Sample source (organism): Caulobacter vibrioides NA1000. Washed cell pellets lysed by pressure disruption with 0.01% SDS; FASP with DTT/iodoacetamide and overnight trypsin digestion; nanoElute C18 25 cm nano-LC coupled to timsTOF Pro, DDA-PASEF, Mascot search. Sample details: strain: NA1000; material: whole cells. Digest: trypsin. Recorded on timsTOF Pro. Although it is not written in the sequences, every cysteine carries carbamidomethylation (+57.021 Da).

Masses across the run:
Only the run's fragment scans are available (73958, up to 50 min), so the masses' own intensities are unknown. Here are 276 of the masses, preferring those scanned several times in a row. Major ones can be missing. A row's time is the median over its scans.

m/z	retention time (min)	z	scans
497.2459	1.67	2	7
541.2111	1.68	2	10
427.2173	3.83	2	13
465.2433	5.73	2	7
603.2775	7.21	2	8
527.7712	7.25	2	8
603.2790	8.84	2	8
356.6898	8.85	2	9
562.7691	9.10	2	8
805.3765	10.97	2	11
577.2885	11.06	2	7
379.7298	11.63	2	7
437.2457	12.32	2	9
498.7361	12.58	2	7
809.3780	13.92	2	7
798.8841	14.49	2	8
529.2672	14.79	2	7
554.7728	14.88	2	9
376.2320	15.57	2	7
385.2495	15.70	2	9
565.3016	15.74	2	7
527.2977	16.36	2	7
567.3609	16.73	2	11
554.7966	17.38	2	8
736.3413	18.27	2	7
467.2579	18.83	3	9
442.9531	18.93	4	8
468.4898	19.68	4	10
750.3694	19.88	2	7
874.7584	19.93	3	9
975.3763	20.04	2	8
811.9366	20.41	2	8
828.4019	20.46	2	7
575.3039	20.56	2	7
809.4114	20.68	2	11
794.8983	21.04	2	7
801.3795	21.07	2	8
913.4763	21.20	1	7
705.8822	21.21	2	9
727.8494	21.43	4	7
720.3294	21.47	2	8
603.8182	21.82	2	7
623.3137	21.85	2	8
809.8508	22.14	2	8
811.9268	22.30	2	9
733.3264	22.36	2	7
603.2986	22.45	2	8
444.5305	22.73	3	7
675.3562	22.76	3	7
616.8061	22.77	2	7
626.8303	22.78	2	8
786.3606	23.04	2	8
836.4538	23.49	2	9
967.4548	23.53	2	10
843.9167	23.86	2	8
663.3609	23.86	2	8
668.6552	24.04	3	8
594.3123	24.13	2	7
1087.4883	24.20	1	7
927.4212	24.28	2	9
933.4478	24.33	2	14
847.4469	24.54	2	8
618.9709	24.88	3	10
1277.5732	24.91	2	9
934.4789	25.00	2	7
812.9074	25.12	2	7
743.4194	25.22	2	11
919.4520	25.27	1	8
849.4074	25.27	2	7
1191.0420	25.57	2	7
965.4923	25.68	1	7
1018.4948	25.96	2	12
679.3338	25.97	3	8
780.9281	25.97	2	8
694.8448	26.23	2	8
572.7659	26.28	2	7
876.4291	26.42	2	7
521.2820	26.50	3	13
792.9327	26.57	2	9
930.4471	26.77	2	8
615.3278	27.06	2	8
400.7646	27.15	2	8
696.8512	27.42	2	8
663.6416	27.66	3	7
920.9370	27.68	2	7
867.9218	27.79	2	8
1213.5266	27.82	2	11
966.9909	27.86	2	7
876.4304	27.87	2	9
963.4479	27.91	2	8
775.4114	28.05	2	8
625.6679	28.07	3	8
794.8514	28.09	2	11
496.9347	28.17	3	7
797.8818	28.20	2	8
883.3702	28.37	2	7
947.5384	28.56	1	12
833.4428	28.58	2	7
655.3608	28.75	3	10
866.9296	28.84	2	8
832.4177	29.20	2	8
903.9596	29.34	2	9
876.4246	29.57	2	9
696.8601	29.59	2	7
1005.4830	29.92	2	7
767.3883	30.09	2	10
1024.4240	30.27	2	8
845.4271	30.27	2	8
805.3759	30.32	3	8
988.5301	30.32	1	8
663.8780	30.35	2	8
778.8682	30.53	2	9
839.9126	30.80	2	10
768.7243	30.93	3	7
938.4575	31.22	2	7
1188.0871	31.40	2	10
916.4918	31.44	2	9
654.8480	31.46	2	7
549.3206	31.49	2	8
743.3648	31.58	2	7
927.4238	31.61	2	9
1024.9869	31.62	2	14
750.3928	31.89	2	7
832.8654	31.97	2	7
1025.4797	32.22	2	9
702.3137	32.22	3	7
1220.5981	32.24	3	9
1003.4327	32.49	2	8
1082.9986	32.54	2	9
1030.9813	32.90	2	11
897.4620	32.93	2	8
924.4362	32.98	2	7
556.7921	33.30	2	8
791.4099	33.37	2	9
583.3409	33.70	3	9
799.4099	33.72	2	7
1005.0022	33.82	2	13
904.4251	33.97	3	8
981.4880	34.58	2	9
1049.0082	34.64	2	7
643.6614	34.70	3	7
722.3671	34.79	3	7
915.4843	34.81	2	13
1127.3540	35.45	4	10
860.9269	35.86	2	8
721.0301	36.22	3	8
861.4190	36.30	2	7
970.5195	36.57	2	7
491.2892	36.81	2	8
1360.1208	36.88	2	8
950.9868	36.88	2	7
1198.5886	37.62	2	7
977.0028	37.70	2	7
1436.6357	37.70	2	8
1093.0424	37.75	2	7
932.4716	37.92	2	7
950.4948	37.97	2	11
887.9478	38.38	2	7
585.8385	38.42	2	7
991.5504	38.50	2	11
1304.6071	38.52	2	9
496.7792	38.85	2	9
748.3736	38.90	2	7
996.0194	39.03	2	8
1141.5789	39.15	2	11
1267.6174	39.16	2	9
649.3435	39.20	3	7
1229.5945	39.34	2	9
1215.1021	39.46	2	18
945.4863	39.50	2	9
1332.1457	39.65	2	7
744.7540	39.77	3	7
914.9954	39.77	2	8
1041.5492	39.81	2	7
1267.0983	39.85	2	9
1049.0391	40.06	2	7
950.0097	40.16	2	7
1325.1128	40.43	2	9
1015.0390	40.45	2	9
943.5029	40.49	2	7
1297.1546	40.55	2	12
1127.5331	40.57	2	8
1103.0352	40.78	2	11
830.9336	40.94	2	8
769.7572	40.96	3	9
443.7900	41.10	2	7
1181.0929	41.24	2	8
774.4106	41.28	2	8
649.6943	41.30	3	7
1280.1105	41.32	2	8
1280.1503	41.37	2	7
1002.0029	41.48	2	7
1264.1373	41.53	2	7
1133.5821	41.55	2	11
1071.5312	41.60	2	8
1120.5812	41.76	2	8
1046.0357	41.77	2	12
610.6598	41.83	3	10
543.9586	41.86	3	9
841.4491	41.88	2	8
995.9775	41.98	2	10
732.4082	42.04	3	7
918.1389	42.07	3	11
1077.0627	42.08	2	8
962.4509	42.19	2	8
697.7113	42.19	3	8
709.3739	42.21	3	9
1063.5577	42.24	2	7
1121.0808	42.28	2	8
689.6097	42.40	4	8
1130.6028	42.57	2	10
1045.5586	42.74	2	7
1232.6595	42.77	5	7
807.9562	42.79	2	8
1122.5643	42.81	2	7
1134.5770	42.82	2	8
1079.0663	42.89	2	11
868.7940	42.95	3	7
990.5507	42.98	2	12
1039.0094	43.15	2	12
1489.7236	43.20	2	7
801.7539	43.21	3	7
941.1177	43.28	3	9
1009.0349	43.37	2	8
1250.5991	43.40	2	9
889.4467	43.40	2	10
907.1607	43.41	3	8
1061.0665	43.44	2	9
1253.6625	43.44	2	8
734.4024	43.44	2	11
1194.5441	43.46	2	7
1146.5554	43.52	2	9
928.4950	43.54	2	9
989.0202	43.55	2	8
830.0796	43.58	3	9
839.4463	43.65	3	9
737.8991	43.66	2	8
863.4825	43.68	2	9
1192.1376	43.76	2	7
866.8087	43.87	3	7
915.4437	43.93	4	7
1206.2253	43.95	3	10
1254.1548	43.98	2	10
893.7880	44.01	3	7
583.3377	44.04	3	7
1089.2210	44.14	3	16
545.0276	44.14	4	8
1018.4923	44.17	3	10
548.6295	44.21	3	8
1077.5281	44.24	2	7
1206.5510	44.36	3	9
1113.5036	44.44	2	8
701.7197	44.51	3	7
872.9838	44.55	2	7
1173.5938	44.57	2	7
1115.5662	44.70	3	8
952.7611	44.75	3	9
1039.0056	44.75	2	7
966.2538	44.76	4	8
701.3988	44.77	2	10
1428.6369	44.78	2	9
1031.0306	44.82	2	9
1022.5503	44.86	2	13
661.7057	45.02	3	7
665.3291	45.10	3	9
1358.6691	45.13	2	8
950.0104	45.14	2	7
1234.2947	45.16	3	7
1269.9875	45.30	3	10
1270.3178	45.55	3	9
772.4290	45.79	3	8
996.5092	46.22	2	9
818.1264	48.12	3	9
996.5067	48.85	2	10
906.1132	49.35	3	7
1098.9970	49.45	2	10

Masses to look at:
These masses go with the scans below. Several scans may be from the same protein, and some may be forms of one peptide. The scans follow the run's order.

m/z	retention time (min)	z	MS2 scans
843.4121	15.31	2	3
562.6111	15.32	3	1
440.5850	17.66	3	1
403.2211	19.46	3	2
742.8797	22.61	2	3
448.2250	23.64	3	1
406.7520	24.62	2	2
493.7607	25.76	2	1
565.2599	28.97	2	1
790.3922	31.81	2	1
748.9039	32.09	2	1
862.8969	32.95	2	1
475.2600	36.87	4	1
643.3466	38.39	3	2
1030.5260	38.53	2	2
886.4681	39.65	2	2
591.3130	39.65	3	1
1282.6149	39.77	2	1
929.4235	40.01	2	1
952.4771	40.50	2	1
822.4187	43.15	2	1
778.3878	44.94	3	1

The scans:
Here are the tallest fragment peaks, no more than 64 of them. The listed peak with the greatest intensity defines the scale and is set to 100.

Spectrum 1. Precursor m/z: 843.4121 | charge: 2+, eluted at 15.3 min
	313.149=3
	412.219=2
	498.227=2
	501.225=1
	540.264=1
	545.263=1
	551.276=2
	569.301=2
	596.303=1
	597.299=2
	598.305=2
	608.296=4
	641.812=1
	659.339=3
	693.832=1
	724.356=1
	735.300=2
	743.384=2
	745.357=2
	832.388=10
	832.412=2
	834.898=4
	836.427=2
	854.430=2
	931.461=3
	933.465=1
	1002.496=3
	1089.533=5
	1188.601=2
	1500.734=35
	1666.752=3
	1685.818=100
ID: GQPSQVSAVSHGSSTTR - 0.99
Protein: Zinc metalloprotease (CCNA_02914, A0A0H3CAA6)
Explained peaks: 313.149 -> int. QPS, 412.219 -> int. PSQV, 498.227 -> b5+, 545.263 -> y11++, 551.276 -> y5+, 569.301 -> a6+, 597.299 -> b6+, 608.296 -> y6+, 693.832 -> y14-NH3++, 745.357 -> y7+, 832.388 -> y8+, 834.898 -> p-NH3++, 836.427 -> b9-H2O+, 854.430 -> b9+, 931.461 -> y9+, 1002.496 -> y10+, 1089.533 -> y11+, 1188.601 -> y12+, 1500.734 -> y15+, 1685.818 -> p+

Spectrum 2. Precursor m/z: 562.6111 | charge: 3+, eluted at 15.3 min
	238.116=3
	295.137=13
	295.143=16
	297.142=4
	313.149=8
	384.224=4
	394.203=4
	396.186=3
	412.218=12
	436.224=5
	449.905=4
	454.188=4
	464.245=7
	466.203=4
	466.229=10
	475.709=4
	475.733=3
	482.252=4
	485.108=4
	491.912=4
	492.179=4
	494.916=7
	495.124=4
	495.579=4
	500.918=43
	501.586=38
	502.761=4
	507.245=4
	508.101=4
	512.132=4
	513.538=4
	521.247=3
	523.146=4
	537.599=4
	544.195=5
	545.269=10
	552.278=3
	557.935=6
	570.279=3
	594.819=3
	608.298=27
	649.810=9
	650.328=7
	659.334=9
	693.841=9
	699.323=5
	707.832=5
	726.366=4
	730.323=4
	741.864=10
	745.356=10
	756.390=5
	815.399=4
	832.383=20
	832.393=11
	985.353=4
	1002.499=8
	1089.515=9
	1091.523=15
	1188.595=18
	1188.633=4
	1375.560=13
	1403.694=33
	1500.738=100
The same neutral mass as scan 1, in a different charge state and at about the same time. The peaks in common include scan 1's y6+, y7+, y8+, y10+, y11+, y11++, y12+ and y15+.
ID: GQPSQVSAVSHGSSTTR - 0.99
Protein: Zinc metalloprotease (CCNA_02914, A0A0H3CAA6)
Explained peaks: 313.149 -> int. QPS, 412.218 -> int. PSQV, 464.245 -> y4+, 466.229 -> y9++, 500.918 -> y15+++, 545.269 -> y11++, 608.298 -> y6+, 650.328 -> y13-NH3++, 693.841 -> y14-NH3++, 741.864 -> y15-H2O++, 745.356 -> y7+, 832.393 -> y8+, 1002.499 -> y10+, 1089.515 -> y11+, 1188.595 -> y12+, 1403.694 -> y14+, 1500.738 -> y15+

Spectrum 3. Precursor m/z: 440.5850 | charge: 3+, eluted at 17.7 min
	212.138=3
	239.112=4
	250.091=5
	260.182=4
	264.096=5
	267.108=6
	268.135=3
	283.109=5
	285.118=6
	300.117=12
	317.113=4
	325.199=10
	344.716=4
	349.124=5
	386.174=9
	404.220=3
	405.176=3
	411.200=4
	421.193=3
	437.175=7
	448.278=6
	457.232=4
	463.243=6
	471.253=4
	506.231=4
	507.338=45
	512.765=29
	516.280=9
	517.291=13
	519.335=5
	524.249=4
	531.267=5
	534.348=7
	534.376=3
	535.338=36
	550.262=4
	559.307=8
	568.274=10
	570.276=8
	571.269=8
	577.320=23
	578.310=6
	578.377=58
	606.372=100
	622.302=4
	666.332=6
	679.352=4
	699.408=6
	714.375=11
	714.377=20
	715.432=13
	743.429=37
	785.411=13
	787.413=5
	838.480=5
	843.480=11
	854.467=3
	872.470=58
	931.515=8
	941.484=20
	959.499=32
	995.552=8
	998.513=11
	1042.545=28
ID: RAPPIAHESTLK - 0.99
Protein: peptidylprolyl isomerase (CCNA_01030, A0A0H3C5B3)
Explained peaks: 239.112 -> int. HE-CO, 267.108 -> int. HE, 325.199 -> b3+, 448.278 -> y4+, 471.253 -> b9-H2O++, 507.338 -> a5+, 535.338 -> b5+, 559.307 -> y5-H2O+, 577.320 -> y5+, 578.310 -> b11-H2O++, 578.377 -> a6+, 606.372 -> b6+, 714.377 -> y6+, 715.432 -> a7+, 743.429 -> b7+, 785.411 -> y7+, 854.467 -> b8-H2O+, 872.470 -> b8+, 931.515 -> a9+, 941.484 -> b9-H2O+, 959.499 -> b9+, 995.552 -> y9+, 1042.545 -> b10-H2O+

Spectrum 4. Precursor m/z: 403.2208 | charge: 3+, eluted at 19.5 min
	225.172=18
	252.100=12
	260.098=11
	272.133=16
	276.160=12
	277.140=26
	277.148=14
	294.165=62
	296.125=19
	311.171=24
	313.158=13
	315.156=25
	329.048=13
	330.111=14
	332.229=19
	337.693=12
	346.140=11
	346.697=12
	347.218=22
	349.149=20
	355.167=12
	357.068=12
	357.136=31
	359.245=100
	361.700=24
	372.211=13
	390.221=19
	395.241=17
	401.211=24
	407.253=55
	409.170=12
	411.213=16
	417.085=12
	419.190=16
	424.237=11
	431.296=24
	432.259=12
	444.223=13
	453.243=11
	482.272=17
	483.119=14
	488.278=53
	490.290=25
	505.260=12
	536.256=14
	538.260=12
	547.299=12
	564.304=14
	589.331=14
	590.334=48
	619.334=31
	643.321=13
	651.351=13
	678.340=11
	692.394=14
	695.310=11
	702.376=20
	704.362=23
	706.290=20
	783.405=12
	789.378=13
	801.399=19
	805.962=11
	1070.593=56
ID: HRLPDTELAR - 0.99
Protein: DNA replication inhibitor toxin SocB (socB, A0A0H3CC30)
Explained peaks: 276.160 -> b2-H2O+, 277.140 -> b2-NH3+, 294.165 -> b2+, 359.245 -> y3+, 390.221 -> b3-NH3+, 401.211 -> y7++, 407.253 -> b3+, 482.272 -> int. RLPD, 488.278 -> y4+, 589.331 -> y5+, 619.334 -> b5+, 702.376 -> b6-H2O+, 704.362 -> y6+, 783.405 -> y7-H2O+, 801.399 -> y7+, 1070.593 -> y9+

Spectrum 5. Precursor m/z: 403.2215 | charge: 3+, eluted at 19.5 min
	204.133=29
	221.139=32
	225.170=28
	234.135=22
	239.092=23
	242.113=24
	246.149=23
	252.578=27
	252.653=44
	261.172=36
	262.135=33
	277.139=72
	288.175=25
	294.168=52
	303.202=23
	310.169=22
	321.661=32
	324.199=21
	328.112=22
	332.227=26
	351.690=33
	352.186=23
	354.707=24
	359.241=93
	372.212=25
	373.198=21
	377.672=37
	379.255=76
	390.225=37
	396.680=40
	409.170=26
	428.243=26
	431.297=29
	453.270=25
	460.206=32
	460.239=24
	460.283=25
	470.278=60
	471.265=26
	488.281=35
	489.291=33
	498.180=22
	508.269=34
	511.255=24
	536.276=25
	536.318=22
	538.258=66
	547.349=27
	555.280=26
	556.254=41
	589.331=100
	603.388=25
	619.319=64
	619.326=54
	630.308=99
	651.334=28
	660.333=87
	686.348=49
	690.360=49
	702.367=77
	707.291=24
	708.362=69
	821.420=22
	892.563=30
The same precursor as scan 4 and at about the same time. The peaks in common include that scan's b2+, b5+, y3+, y4+ and y5+.
ID: HRLPDTELAR - 0.99
Protein: DNA replication inhibitor toxin SocB (socB, A0A0H3CC30)
Explained peaks: 204.133 -> b3++, 252.653 -> b4++, 277.139 -> b2-NH3+, 294.168 -> b2+, 310.169 -> b5++, 351.690 -> b6-H2O++, 352.186 -> b6-NH3++, 359.241 -> y3+, 379.255 -> a3+, 390.225 -> b3-NH3+, 470.278 -> y4-H2O+, 471.265 -> y4-NH3+, 488.281 -> y4+, 508.269 -> b9-H2O++, 589.331 -> y5+, 619.326 -> b5+, 686.348 -> y6-H2O+, 702.367 -> b6-H2O+

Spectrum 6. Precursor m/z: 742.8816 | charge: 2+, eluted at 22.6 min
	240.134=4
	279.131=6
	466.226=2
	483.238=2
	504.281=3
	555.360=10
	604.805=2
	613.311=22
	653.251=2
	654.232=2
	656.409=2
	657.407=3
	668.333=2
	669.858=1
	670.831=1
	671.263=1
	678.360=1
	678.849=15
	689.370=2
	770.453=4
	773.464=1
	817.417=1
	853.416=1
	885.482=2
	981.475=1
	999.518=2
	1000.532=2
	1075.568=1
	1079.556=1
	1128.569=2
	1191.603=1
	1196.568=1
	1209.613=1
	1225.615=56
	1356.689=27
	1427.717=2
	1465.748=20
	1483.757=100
ID: GAPGQGSIQGQPKPY - 0.99
Protein: peptidylprolyl isomerase (CCNA_01030, A0A0H3C5B3)
Explained peaks: 279.131 -> y2+, 504.281 -> y4+, 668.333 -> b8+, 678.849 -> y13++, 689.370 -> y6+, 817.417 -> y7+, 853.416 -> b10+, 981.475 -> b11+, 999.518 -> y9-H2O+, 1356.689 -> y13+, 1427.717 -> y14+

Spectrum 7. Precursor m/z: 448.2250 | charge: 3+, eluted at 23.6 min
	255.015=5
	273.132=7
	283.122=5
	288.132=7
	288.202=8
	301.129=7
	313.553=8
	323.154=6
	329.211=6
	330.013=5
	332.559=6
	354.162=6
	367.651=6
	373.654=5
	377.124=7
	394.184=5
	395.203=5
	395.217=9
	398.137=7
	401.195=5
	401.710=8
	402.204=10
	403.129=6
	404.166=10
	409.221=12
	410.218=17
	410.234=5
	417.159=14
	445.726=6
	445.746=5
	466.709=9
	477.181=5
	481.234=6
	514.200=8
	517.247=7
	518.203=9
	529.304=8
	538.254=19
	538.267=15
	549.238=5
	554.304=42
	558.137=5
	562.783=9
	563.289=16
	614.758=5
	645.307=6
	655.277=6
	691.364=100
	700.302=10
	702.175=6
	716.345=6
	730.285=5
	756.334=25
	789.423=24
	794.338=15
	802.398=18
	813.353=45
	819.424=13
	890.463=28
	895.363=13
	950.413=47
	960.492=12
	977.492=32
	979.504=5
ID: FAFSAQHEHIR - 0.99
Protein: DNA replication inhibitor toxin SocB (socB, A0A0H3CC30)
Explained peaks: 288.202 -> y2+, 404.166 -> int. HEH, 410.218 -> y6++, 445.726 -> y7++, 554.304 -> y4+, 562.783 -> y9++, 691.364 -> y5+, 802.398 -> y6-NH3+, 819.424 -> y6+, 890.463 -> y7+, 977.492 -> y8+

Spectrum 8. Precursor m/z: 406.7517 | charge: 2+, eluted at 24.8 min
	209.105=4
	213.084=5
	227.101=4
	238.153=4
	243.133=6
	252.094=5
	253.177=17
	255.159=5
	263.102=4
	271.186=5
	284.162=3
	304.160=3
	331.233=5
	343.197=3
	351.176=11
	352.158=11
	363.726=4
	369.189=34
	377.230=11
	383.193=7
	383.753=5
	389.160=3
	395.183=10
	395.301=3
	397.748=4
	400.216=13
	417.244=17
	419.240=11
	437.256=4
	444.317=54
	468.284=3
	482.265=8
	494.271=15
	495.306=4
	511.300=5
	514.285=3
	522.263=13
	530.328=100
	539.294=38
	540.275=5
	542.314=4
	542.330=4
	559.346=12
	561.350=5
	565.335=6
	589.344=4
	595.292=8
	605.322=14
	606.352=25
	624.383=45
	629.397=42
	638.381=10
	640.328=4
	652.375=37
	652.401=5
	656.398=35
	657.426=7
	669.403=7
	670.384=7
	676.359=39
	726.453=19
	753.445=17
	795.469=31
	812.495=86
ID: RPDLLAK - 0.90
Protein: DUF3363 domain-containing protein (CA606_00740, A0A290MTR1)
Explained peaks: 331.233 -> y3+, 351.176 -> b3-H2O+, 352.158 -> b3-NH3+, 369.189 -> b3+, 397.748 -> p-H2O++, 444.317 -> y4+, 482.265 -> b4+, 542.314 -> y5-NH3+, 559.346 -> y5+, 638.381 -> y6-H2O+, 656.398 -> y6+, 812.495 -> p+

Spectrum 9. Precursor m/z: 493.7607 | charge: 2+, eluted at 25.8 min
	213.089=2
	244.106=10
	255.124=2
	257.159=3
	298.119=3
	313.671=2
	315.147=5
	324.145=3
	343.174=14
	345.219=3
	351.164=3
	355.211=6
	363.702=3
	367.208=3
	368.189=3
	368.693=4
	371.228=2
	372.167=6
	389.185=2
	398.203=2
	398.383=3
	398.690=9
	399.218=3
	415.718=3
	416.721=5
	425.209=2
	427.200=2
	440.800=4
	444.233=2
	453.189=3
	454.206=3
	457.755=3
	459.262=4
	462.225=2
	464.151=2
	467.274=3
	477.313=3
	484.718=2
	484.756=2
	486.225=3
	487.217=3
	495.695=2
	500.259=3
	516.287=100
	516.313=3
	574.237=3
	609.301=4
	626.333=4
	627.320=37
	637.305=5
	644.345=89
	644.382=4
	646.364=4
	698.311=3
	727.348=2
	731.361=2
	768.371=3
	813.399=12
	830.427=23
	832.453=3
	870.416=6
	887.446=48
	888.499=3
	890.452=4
ID: VGWQGNIGR - 0.99
Protein: Nucleoside-diphosphate-sugar epimerase (CCNA_02942, A0A0H3CAD1)
Explained peaks: 244.106 -> int. GW, 315.147 -> int. WQ, 343.174 -> b3+, 345.219 -> y3+, 372.167 -> int. GWQ, 415.718 -> y7++, 444.233 -> y8++, 454.206 -> b4-NH3+, 459.262 -> y4+, 484.756 -> p-H2O++, 516.287 -> y5+, 627.320 -> y6-NH3+, 644.345 -> y6+, 813.399 -> y7-NH3+, 830.427 -> y7+, 870.416 -> y8-NH3+, 887.446 -> y8+

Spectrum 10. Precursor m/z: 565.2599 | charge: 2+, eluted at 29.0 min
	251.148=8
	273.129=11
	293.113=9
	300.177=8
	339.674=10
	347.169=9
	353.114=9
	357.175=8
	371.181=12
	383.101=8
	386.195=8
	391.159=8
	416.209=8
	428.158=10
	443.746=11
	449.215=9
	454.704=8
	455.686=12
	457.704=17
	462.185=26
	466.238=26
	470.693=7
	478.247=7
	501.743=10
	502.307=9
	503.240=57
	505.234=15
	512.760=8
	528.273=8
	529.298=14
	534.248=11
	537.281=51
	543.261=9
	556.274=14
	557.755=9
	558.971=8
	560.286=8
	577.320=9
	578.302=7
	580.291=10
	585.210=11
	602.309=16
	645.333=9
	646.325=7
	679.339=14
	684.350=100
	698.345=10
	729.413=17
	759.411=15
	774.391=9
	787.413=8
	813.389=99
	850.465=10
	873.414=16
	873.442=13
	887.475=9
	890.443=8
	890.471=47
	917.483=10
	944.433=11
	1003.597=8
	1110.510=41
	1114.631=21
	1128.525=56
ID: GGAMEFAQYR - 0.99
Protein: von Willebrand factor type A domain protein (CCNA_02918, A0A0H3CDF5)
Explained peaks: 428.158 -> b5-H2O+, 449.215 -> y3-NH3+, 466.238 -> y3+, 537.281 -> y4+, 684.350 -> y5+, 813.389 -> y6+, 944.433 -> y7+

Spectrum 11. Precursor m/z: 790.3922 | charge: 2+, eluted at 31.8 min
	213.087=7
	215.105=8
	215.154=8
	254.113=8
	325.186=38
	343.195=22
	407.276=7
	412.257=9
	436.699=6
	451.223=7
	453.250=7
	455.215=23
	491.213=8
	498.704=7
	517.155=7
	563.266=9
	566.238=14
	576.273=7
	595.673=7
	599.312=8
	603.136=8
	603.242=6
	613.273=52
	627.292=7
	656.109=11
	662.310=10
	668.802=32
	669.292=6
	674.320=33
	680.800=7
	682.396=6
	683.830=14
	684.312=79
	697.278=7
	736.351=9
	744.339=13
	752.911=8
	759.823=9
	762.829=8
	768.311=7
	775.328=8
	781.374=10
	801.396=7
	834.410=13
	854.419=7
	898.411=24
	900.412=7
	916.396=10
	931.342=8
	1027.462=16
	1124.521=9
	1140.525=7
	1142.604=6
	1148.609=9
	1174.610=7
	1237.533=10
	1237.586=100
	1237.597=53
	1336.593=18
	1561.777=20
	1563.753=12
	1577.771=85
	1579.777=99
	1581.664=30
ID: ITQPLEDVAYQM(+15.99)R - 0.99
Protein: Zinc metalloprotease (CCNA_02914, A0A0H3CAA6)
Explained peaks: 325.186 -> b3-H2O+, 343.195 -> b3+, 455.215 -> int. PLED, 613.273 -> y4+, 674.320 -> y11-H2O++, 684.312 -> y5+, 781.374 -> p-H2O++, 834.410 -> y7-CH4SO+, 898.411 -> y7+, 1027.462 -> y8+, 1140.525 -> y9+, 1237.586 -> y10+, 1579.777 -> p+

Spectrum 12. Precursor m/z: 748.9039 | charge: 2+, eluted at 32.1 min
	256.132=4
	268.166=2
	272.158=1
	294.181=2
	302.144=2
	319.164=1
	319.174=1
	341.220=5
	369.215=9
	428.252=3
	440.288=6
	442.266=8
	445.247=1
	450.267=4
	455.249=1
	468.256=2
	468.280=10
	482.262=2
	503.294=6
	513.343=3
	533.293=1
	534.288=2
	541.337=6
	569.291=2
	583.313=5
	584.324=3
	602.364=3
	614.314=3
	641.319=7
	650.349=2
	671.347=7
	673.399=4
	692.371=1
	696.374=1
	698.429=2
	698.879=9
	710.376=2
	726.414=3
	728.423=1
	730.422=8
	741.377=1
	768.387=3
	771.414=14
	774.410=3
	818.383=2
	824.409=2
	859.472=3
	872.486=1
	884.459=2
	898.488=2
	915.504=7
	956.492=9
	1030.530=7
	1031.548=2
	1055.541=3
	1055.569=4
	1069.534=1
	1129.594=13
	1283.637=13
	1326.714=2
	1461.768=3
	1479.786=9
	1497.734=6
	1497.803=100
ID: GLTGLVGQPASAAAGAR - 0.90
Protein: Xylan alpha-1,2-glucuronidase (CCNA_02902, A0A0H3CDD7)
Explained peaks: 272.158 -> b3+, 442.266 -> b5+, 445.247 -> y5+, 513.343 -> a6+, 541.337 -> b6+, 726.414 -> b8+, 771.414 -> y9+, 956.492 -> y11+, 1055.569 -> y12+, 1326.714 -> y15+
Further peaks fit a co-eluting peptide: TPGLVDGQGAVLASGR (2+, m/z 749.41): 319.174 -> y3+, 369.215 -> b4+, 468.280 -> b5+, 503.294 -> y5+, 583.313 -> b6+, 602.364 -> y6+, 673.399 -> y7+, 730.422 -> y8+, 768.387 -> b8+, 915.504 -> y10+, 1030.530 -> y11+, 1129.594 -> y12+

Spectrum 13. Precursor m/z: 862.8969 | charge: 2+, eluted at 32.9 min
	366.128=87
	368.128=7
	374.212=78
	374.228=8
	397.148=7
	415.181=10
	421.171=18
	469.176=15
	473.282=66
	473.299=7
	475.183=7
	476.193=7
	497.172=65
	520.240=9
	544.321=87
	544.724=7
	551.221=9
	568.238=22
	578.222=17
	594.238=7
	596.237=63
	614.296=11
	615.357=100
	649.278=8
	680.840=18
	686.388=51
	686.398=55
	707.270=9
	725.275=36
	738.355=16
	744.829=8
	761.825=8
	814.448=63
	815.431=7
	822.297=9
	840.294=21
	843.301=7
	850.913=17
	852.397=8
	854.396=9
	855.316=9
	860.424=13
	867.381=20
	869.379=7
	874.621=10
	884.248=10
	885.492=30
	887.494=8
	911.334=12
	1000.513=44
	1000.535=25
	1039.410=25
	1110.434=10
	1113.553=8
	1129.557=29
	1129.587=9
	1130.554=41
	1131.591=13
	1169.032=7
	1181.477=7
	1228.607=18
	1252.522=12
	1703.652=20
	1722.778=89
ID: SYDMVEDAQAAAVQAR - 0.99
Protein: Zinc metalloprotease (CCNA_02914, A0A0H3CAA6)
Explained peaks: 366.128 -> b3+, 374.212 -> y3+, 415.181 -> int. VEDA, 469.176 -> a4+, 473.282 -> y4+, 475.183 -> int. DMVE, 497.172 -> b4+, 544.321 -> y5+, 568.238 -> a5+, 578.222 -> b5-H2O+, 596.237 -> b5+, 615.357 -> y6+, 686.398 -> y7+, 707.270 -> b6-H2O+, 725.275 -> b6+, 814.448 -> y8+, 822.297 -> b7-H2O+, 840.294 -> b7+, 854.396 -> p-NH3++, 885.492 -> y9+, 911.334 -> b8+, 1000.513 -> y10+, 1039.410 -> b9+, 1110.434 -> b10+, 1129.557 -> y11+, 1130.554 -> y11+ isotope, 1181.477 -> b11+, 1228.607 -> y12+, 1252.522 -> b12+

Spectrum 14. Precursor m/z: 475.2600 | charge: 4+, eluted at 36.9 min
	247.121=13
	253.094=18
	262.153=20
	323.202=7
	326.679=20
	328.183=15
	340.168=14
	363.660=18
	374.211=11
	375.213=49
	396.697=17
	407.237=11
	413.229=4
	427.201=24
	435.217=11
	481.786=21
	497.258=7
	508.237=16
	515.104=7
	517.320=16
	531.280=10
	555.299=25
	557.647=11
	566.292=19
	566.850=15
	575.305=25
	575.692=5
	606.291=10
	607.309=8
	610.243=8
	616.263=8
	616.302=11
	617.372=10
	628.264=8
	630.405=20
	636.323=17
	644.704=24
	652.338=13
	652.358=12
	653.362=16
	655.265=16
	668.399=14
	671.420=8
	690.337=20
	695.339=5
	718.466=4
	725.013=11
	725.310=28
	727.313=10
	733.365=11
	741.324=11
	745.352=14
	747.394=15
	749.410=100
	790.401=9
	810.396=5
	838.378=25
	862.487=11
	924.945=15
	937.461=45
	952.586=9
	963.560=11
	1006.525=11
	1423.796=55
ID: VPPHMFDLVIPPKHDR - 0.90
Protein: Nucleoside-diphosphate-sugar epimerase (CCNA_02942, A0A0H3CAD1)
Explained peaks: 326.679 -> y5++, 328.183 -> int. DLV, 375.213 -> y6++, 413.229 -> b4-H2O+, 427.201 -> y3+, 555.299 -> y4+, 575.305 -> b10++, 652.358 -> y5+, 725.310 -> int. PPHMFD, 749.410 -> y6+, 862.487 -> y7+, 937.461 -> b8+

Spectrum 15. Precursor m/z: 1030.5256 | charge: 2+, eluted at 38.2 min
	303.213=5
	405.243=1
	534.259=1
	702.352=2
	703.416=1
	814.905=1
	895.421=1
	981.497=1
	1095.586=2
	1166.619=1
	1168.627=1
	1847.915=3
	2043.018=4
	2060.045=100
ID: VLGYEANFAGTSFATLDKR - 0.90
Protein: Zinc metalloprotease (CCNA_02914, A0A0H3CAA6)
Explained peaks: 303.213 -> y2+, 703.416 -> y6+, 1095.586 -> y10+, 1166.619 -> y11+, 1847.915 -> y17+, 2060.045 -> p+

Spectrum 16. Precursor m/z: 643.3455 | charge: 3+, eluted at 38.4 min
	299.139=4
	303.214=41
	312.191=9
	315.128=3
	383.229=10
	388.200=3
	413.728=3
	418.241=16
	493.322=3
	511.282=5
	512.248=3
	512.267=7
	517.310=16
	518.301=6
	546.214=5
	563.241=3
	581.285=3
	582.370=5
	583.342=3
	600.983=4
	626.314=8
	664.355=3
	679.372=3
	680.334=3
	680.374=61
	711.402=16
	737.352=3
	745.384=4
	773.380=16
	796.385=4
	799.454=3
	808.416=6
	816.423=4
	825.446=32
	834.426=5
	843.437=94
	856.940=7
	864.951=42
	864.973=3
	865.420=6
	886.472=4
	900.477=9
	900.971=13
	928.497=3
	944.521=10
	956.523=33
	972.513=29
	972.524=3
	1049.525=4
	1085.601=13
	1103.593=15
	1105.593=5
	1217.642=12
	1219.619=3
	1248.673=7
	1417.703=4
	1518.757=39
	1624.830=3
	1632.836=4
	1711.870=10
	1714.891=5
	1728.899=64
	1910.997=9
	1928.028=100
ID: KAPITAENFLYYVDKR - 0.99
Protein: peptidylprolyl isomerase (CCNA_01030, A0A0H3C5B3)
Explained peaks: 303.214 -> y2+, 312.191 -> int. PIT, 315.128 -> int. AEN, 383.229 -> int. APIT, 418.241 -> y3+, 493.322 -> b5-H2O+, 517.310 -> y4+, 582.370 -> b6+, 626.314 -> int. PITAEN, 680.374 -> y5+, 711.402 -> b7+, 808.416 -> b8-NH3+, 816.423 -> y13++, 825.446 -> b8+, 843.437 -> y6+, 864.951 -> y14++, 900.477 -> y15++, 944.521 -> a9+, 956.523 -> y7+, 972.513 -> b9+, 1085.601 -> b10+, 1103.593 -> y8+, 1217.642 -> y9+, 1248.673 -> b11+, 1417.703 -> y11+, 1518.757 -> y12+, 1711.870 -> y14-NH3+, 1728.899 -> y14+, 1928.028 -> p+

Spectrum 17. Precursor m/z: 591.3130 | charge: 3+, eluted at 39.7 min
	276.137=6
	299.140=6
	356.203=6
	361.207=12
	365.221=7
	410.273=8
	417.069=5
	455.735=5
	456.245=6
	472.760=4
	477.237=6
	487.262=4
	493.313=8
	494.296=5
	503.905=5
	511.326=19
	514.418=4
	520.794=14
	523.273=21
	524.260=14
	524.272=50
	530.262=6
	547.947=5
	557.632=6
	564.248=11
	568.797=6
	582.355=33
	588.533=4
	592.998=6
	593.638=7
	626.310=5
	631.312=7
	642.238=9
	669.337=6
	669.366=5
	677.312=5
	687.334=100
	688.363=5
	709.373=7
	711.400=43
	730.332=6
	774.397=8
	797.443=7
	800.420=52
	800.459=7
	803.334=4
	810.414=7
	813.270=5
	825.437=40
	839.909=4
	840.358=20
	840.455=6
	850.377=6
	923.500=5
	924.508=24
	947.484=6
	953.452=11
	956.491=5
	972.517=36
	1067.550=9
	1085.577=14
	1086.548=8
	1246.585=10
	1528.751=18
Relative to scan 16, the neutral mass is about 156.10 Da lighter. Recurring here: that scan's b7+, b8+ and b9+. Moved by the same mass: that scan's y4+ to 361.207 (y3+ here), y5+ to 524.272 (y4+ here), y6+ to 687.334 (y5+ here), y7+ to 800.420 (y6+ here), y8+ to 947.484 (y7+ here).
ID: KAPITAENFLYYVDK - 0.99
Protein: peptidylprolyl isomerase (CCNA_01030, A0A0H3C5B3)
Explained peaks: 356.203 -> b7++, 361.207 -> y3+, 410.273 -> b4+, 493.313 -> b5-H2O+, 494.296 -> b5-NH3+, 511.326 -> b5+, 524.272 -> y4+, 582.355 -> b6+, 626.310 -> int. PITAEN, 631.312 -> y10++, 669.337 -> y5-H2O+, 687.334 -> y5+, 711.400 -> b7+, 797.443 -> a8+, 800.420 -> y6+, 825.437 -> b8+, 947.484 -> y7+, 972.517 -> b9+

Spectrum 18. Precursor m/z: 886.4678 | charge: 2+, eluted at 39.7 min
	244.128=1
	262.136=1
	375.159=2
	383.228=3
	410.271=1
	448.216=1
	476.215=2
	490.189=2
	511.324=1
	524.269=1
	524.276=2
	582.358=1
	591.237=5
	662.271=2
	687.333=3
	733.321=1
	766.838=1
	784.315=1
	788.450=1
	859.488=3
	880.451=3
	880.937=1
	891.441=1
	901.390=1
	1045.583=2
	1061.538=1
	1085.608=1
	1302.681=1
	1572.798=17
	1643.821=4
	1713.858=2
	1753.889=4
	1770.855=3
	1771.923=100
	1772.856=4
Same neutral mass as scan 17, at another charge and at about the same time. Shared peaks include that scan's b4+, b5+, b6+, y4+ and y5+.
ID: KAPITAENFLYYVDK - 0.99
Protein: peptidylprolyl isomerase (CCNA_01030, A0A0H3C5B3)
Explained peaks: 244.128 -> y2-H2O+, 262.136 -> y2+, 410.271 -> b4+, 511.324 -> b5+, 524.269 -> y4+, 582.358 -> b6+, 687.333 -> y5+, 1061.538 -> y8+, 1085.608 -> b10+, 1572.798 -> y13+, 1643.821 -> y14+, 1771.923 -> p+

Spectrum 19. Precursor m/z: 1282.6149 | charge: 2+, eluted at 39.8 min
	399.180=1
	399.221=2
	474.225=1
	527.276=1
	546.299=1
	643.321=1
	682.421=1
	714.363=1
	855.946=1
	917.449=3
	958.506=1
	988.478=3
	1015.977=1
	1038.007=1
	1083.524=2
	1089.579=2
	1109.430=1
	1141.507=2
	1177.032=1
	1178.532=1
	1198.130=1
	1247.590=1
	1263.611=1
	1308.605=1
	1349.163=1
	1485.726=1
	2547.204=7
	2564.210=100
ID: VIAN(+0.98)GAWGFAATNNMSPESVAQTAR - 0.85; or other - 0.15
Protein: Zinc metalloprotease (CCNA_02914, A0A0H3CAA6)
Explained peaks: 399.221 -> b4+, 527.276 -> b6+, 546.299 -> y5+, 917.449 -> b9+, 958.506 -> y9+, 988.478 -> b10+, 1083.524 -> y21++, 2564.210 -> p+

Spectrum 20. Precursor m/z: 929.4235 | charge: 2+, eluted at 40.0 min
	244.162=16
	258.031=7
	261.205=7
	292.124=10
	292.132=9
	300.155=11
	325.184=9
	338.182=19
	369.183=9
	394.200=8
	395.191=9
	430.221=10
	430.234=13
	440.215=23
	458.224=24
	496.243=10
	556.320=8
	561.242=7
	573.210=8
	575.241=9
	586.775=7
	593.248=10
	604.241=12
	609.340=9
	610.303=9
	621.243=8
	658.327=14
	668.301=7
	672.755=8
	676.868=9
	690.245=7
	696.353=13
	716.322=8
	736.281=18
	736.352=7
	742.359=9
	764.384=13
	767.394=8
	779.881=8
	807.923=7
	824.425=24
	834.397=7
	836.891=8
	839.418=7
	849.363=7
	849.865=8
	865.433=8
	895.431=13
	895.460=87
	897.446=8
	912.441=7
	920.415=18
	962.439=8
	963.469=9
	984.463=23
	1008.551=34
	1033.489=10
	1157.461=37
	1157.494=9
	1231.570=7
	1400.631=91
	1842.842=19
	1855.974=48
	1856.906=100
ID: EGLSAPMGMGYEYLDPK - 0.90
Protein: Zinc metalloprotease (CCNA_02914, A0A0H3CAA6)
Explained peaks: 244.162 -> y2+, 300.155 -> b3+, 369.183 -> b4-H2O+, 440.215 -> b5-H2O+, 458.224 -> b5+, 586.775 -> y10++, 668.301 -> b7-H2O+, 764.384 -> y6+, 920.415 -> p-H2O++, 984.463 -> y8+, 1400.631 -> y12+

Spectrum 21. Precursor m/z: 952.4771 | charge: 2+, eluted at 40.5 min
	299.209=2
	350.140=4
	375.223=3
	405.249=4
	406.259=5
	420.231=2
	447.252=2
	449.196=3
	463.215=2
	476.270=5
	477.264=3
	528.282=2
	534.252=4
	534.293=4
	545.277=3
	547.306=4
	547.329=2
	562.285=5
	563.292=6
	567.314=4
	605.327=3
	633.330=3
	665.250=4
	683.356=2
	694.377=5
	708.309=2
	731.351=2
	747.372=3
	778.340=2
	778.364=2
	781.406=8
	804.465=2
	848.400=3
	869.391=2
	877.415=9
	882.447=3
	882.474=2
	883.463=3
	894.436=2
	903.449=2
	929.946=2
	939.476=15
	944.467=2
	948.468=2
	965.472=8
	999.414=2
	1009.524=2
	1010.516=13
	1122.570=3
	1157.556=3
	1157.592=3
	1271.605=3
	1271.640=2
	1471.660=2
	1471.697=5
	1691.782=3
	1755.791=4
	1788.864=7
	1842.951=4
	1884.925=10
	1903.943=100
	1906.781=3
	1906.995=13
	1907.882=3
Compared with scan 15, this peptide measures about 156.10 Da lighter. Shifted by that mass: scan 15's y6+ to 547.306 (y5+ here), y10+ to 939.476 (y9+ here), y11+ to 1010.516 (y10+ here), y17+ to 1691.782 (y16+ here).
ID: VLGYEANFAGTSFATLDK - 0.99
Protein: Zinc metalloprotease (CCNA_02914, A0A0H3CAA6)
Explained peaks: 375.223 -> y3+, 463.215 -> int. LGYE, 476.270 -> y4+, 534.293 -> a5+, 547.306 -> y5+, 562.285 -> b5+, 605.327 -> a6+, 633.330 -> b6+, 694.377 -> y6+, 747.372 -> b7+, 781.406 -> y7+, 877.415 -> b8-NH3+, 882.447 -> y8+, 894.436 -> b8+, 939.476 -> y9+, 965.472 -> b9+, 1010.516 -> y10+, 1157.592 -> y11+, 1271.640 -> y12+, 1471.697 -> y14+, 1691.782 -> y16+, 1903.943 -> p+

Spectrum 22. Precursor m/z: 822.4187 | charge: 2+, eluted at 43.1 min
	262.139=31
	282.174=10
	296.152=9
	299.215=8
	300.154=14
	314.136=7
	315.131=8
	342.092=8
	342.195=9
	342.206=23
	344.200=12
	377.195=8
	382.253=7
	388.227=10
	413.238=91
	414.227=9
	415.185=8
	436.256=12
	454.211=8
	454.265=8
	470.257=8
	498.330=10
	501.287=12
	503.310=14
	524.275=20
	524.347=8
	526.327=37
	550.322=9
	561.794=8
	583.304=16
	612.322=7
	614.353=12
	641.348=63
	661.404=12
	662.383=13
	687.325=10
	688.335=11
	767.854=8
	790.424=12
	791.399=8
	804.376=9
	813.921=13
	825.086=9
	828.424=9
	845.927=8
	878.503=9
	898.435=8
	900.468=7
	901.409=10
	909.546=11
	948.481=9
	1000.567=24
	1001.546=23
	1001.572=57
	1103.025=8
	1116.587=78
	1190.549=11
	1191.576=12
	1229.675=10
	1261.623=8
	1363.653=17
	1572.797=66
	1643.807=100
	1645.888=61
Compared with scan 17, this peptide measures about 128.09 Da lighter. The peaks in common include that scan's y4+ and y5+. Moved by the same mass: that scan's b6+ to 454.265 (b5+ here), b7+ to 583.304 (b6+ here).
ID: APITAENFLYYVDK - 0.99
Protein: peptidylprolyl isomerase (CCNA_01030, A0A0H3C5B3)
Explained peaks: 262.139 -> y2+, 436.256 -> b5-H2O+, 454.265 -> b5+, 524.275 -> y4+, 583.304 -> b6+, 687.325 -> y5+, 813.921 -> p-NH3++, 1261.623 -> y10+, 1572.797 -> y13+
Further peaks fit a co-eluting peptide: IDIALDPLEGTTLAAK (2+, m/z 820.96): 413.238 -> b4+, 641.348 -> b6+, 790.424 -> y8+, 1000.567 -> y10+

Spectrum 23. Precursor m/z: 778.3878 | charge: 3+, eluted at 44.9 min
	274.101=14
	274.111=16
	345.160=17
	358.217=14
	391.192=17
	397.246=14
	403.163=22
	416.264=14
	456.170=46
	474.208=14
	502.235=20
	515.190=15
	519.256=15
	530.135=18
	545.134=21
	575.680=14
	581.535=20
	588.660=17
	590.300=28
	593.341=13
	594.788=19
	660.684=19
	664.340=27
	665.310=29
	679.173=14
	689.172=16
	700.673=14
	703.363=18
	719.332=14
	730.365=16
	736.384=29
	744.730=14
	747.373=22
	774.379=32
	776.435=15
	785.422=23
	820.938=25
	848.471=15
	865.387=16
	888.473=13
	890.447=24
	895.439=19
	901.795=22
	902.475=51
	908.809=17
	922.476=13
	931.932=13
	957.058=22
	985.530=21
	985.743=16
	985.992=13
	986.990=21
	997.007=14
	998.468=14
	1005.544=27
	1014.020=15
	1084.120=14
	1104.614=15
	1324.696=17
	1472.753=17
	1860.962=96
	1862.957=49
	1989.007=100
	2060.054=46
ID: SDAAQGYAVFGYVVEGMDVVKK - 0.90
Protein: peptidylprolyl isomerase (CCNA_01030, A0A0H3C5B3)
Explained peaks: 274.101 -> b3+, 403.163 -> int. GMDV, 456.170 -> b5-NH3+, 776.435 -> y7+, 785.422 -> y14++, 820.938 -> y15++, 902.475 -> y16++, 922.476 -> y17-NH3++, 1860.962 -> y17+, 1989.007 -> y18+, 2060.054 -> y19+

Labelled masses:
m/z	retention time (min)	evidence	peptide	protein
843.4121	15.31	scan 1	GQPSQVSAVSHGSSTTR	Zinc metalloprotease (A0A0H3CAA6)
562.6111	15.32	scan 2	GQPSQVSAVSHGSSTTR	Zinc metalloprotease (A0A0H3CAA6)
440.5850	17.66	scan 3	RAPPIAHESTLK	peptidylprolyl isomerase (A0A0H3C5B3)
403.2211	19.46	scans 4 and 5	HRLPDTELAR	socB
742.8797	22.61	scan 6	GAPGQGSIQGQPKPY	peptidylprolyl isomerase (A0A0H3C5B3)
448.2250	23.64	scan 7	FAFSAQHEHIR	socB
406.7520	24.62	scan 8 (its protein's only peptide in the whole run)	RPDLLAK	DUF3363 domain-containing protein (A0A290MTR1) (rests on one peptide)
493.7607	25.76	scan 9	VGWQGNIGR	Nucleoside-diphosphate-sugar epimerase (A0A0H3CAD1)
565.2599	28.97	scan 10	GGAMEFAQYR	von Willebrand factor type A domain protein (A0A0H3CDF5)
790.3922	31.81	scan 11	ITQPLEDVAYQM(+15.99)R	Zinc metalloprotease (A0A0H3CAA6)
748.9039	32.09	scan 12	GLTGLVGQPASAAAGAR	Xylan alpha-1,2-glucuronidase (A0A0H3CDD7)
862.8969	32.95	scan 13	SYDMVEDAQAAAVQAR	Zinc metalloprotease (A0A0H3CAA6)
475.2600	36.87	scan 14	VPPHMFDLVIPPKHDR	Nucleoside-diphosphate-sugar epimerase (A0A0H3CAD1)
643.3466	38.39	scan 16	KAPITAENFLYYVDKR	peptidylprolyl isomerase (A0A0H3C5B3)
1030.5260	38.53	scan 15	VLGYEANFAGTSFATLDKR	Zinc metalloprotease (A0A0H3CAA6)
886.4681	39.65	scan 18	KAPITAENFLYYVDK	peptidylprolyl isomerase (A0A0H3C5B3)
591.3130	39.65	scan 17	KAPITAENFLYYVDK	peptidylprolyl isomerase (A0A0H3C5B3)
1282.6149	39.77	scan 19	VIAN(+0.98)GAWGFAATNNMSPESVAQTAR	Zinc metalloprotease (A0A0H3CAA6)
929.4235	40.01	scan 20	EGLSAPMGMGYEYLDPK	Zinc metalloprotease (A0A0H3CAA6)
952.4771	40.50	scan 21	VLGYEANFAGTSFATLDK	Zinc metalloprotease (A0A0H3CAA6)
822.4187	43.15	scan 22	APITAENFLYYVDK	peptidylprolyl isomerase (A0A0H3C5B3)
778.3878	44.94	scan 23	SDAAQGYAVFGYVVEGMDVVKK	peptidylprolyl isomerase (A0A0H3C5B3)

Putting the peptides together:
- Scans 1, 2, 11, 13, 15, 19, 20 and 21: 7 peptides of Zinc metalloprotease (CCNA_02914, A0A0H3CAA6). These scans cover residues 93-117, 230-246, 263-278, 317-335, 473-485 and 513-529 of its 543 residues.
- Scans 3, 6, 16, 17, 18, 22 and 23: 6 peptides of peptidylprolyl isomerase (CCNA_01030, A0A0H3C5B3). These scans cover residues 53-68, 83-97, 100-111 and 152-173 of its 205 residues.
- Scans 4, 5 and 7: 2 peptides of DNA replication inhibitor toxin SocB (socB, A0A0H3CC30). These scans cover residues 4-13 and 150-160 of its 237 residues.
- Scans 9 and 14: 2 peptides of Nucleoside-diphosphate-sugar epimerase (CCNA_02942, A0A0H3CAD1). These scans cover residues 50-58 and 122-137 of its 389 residues.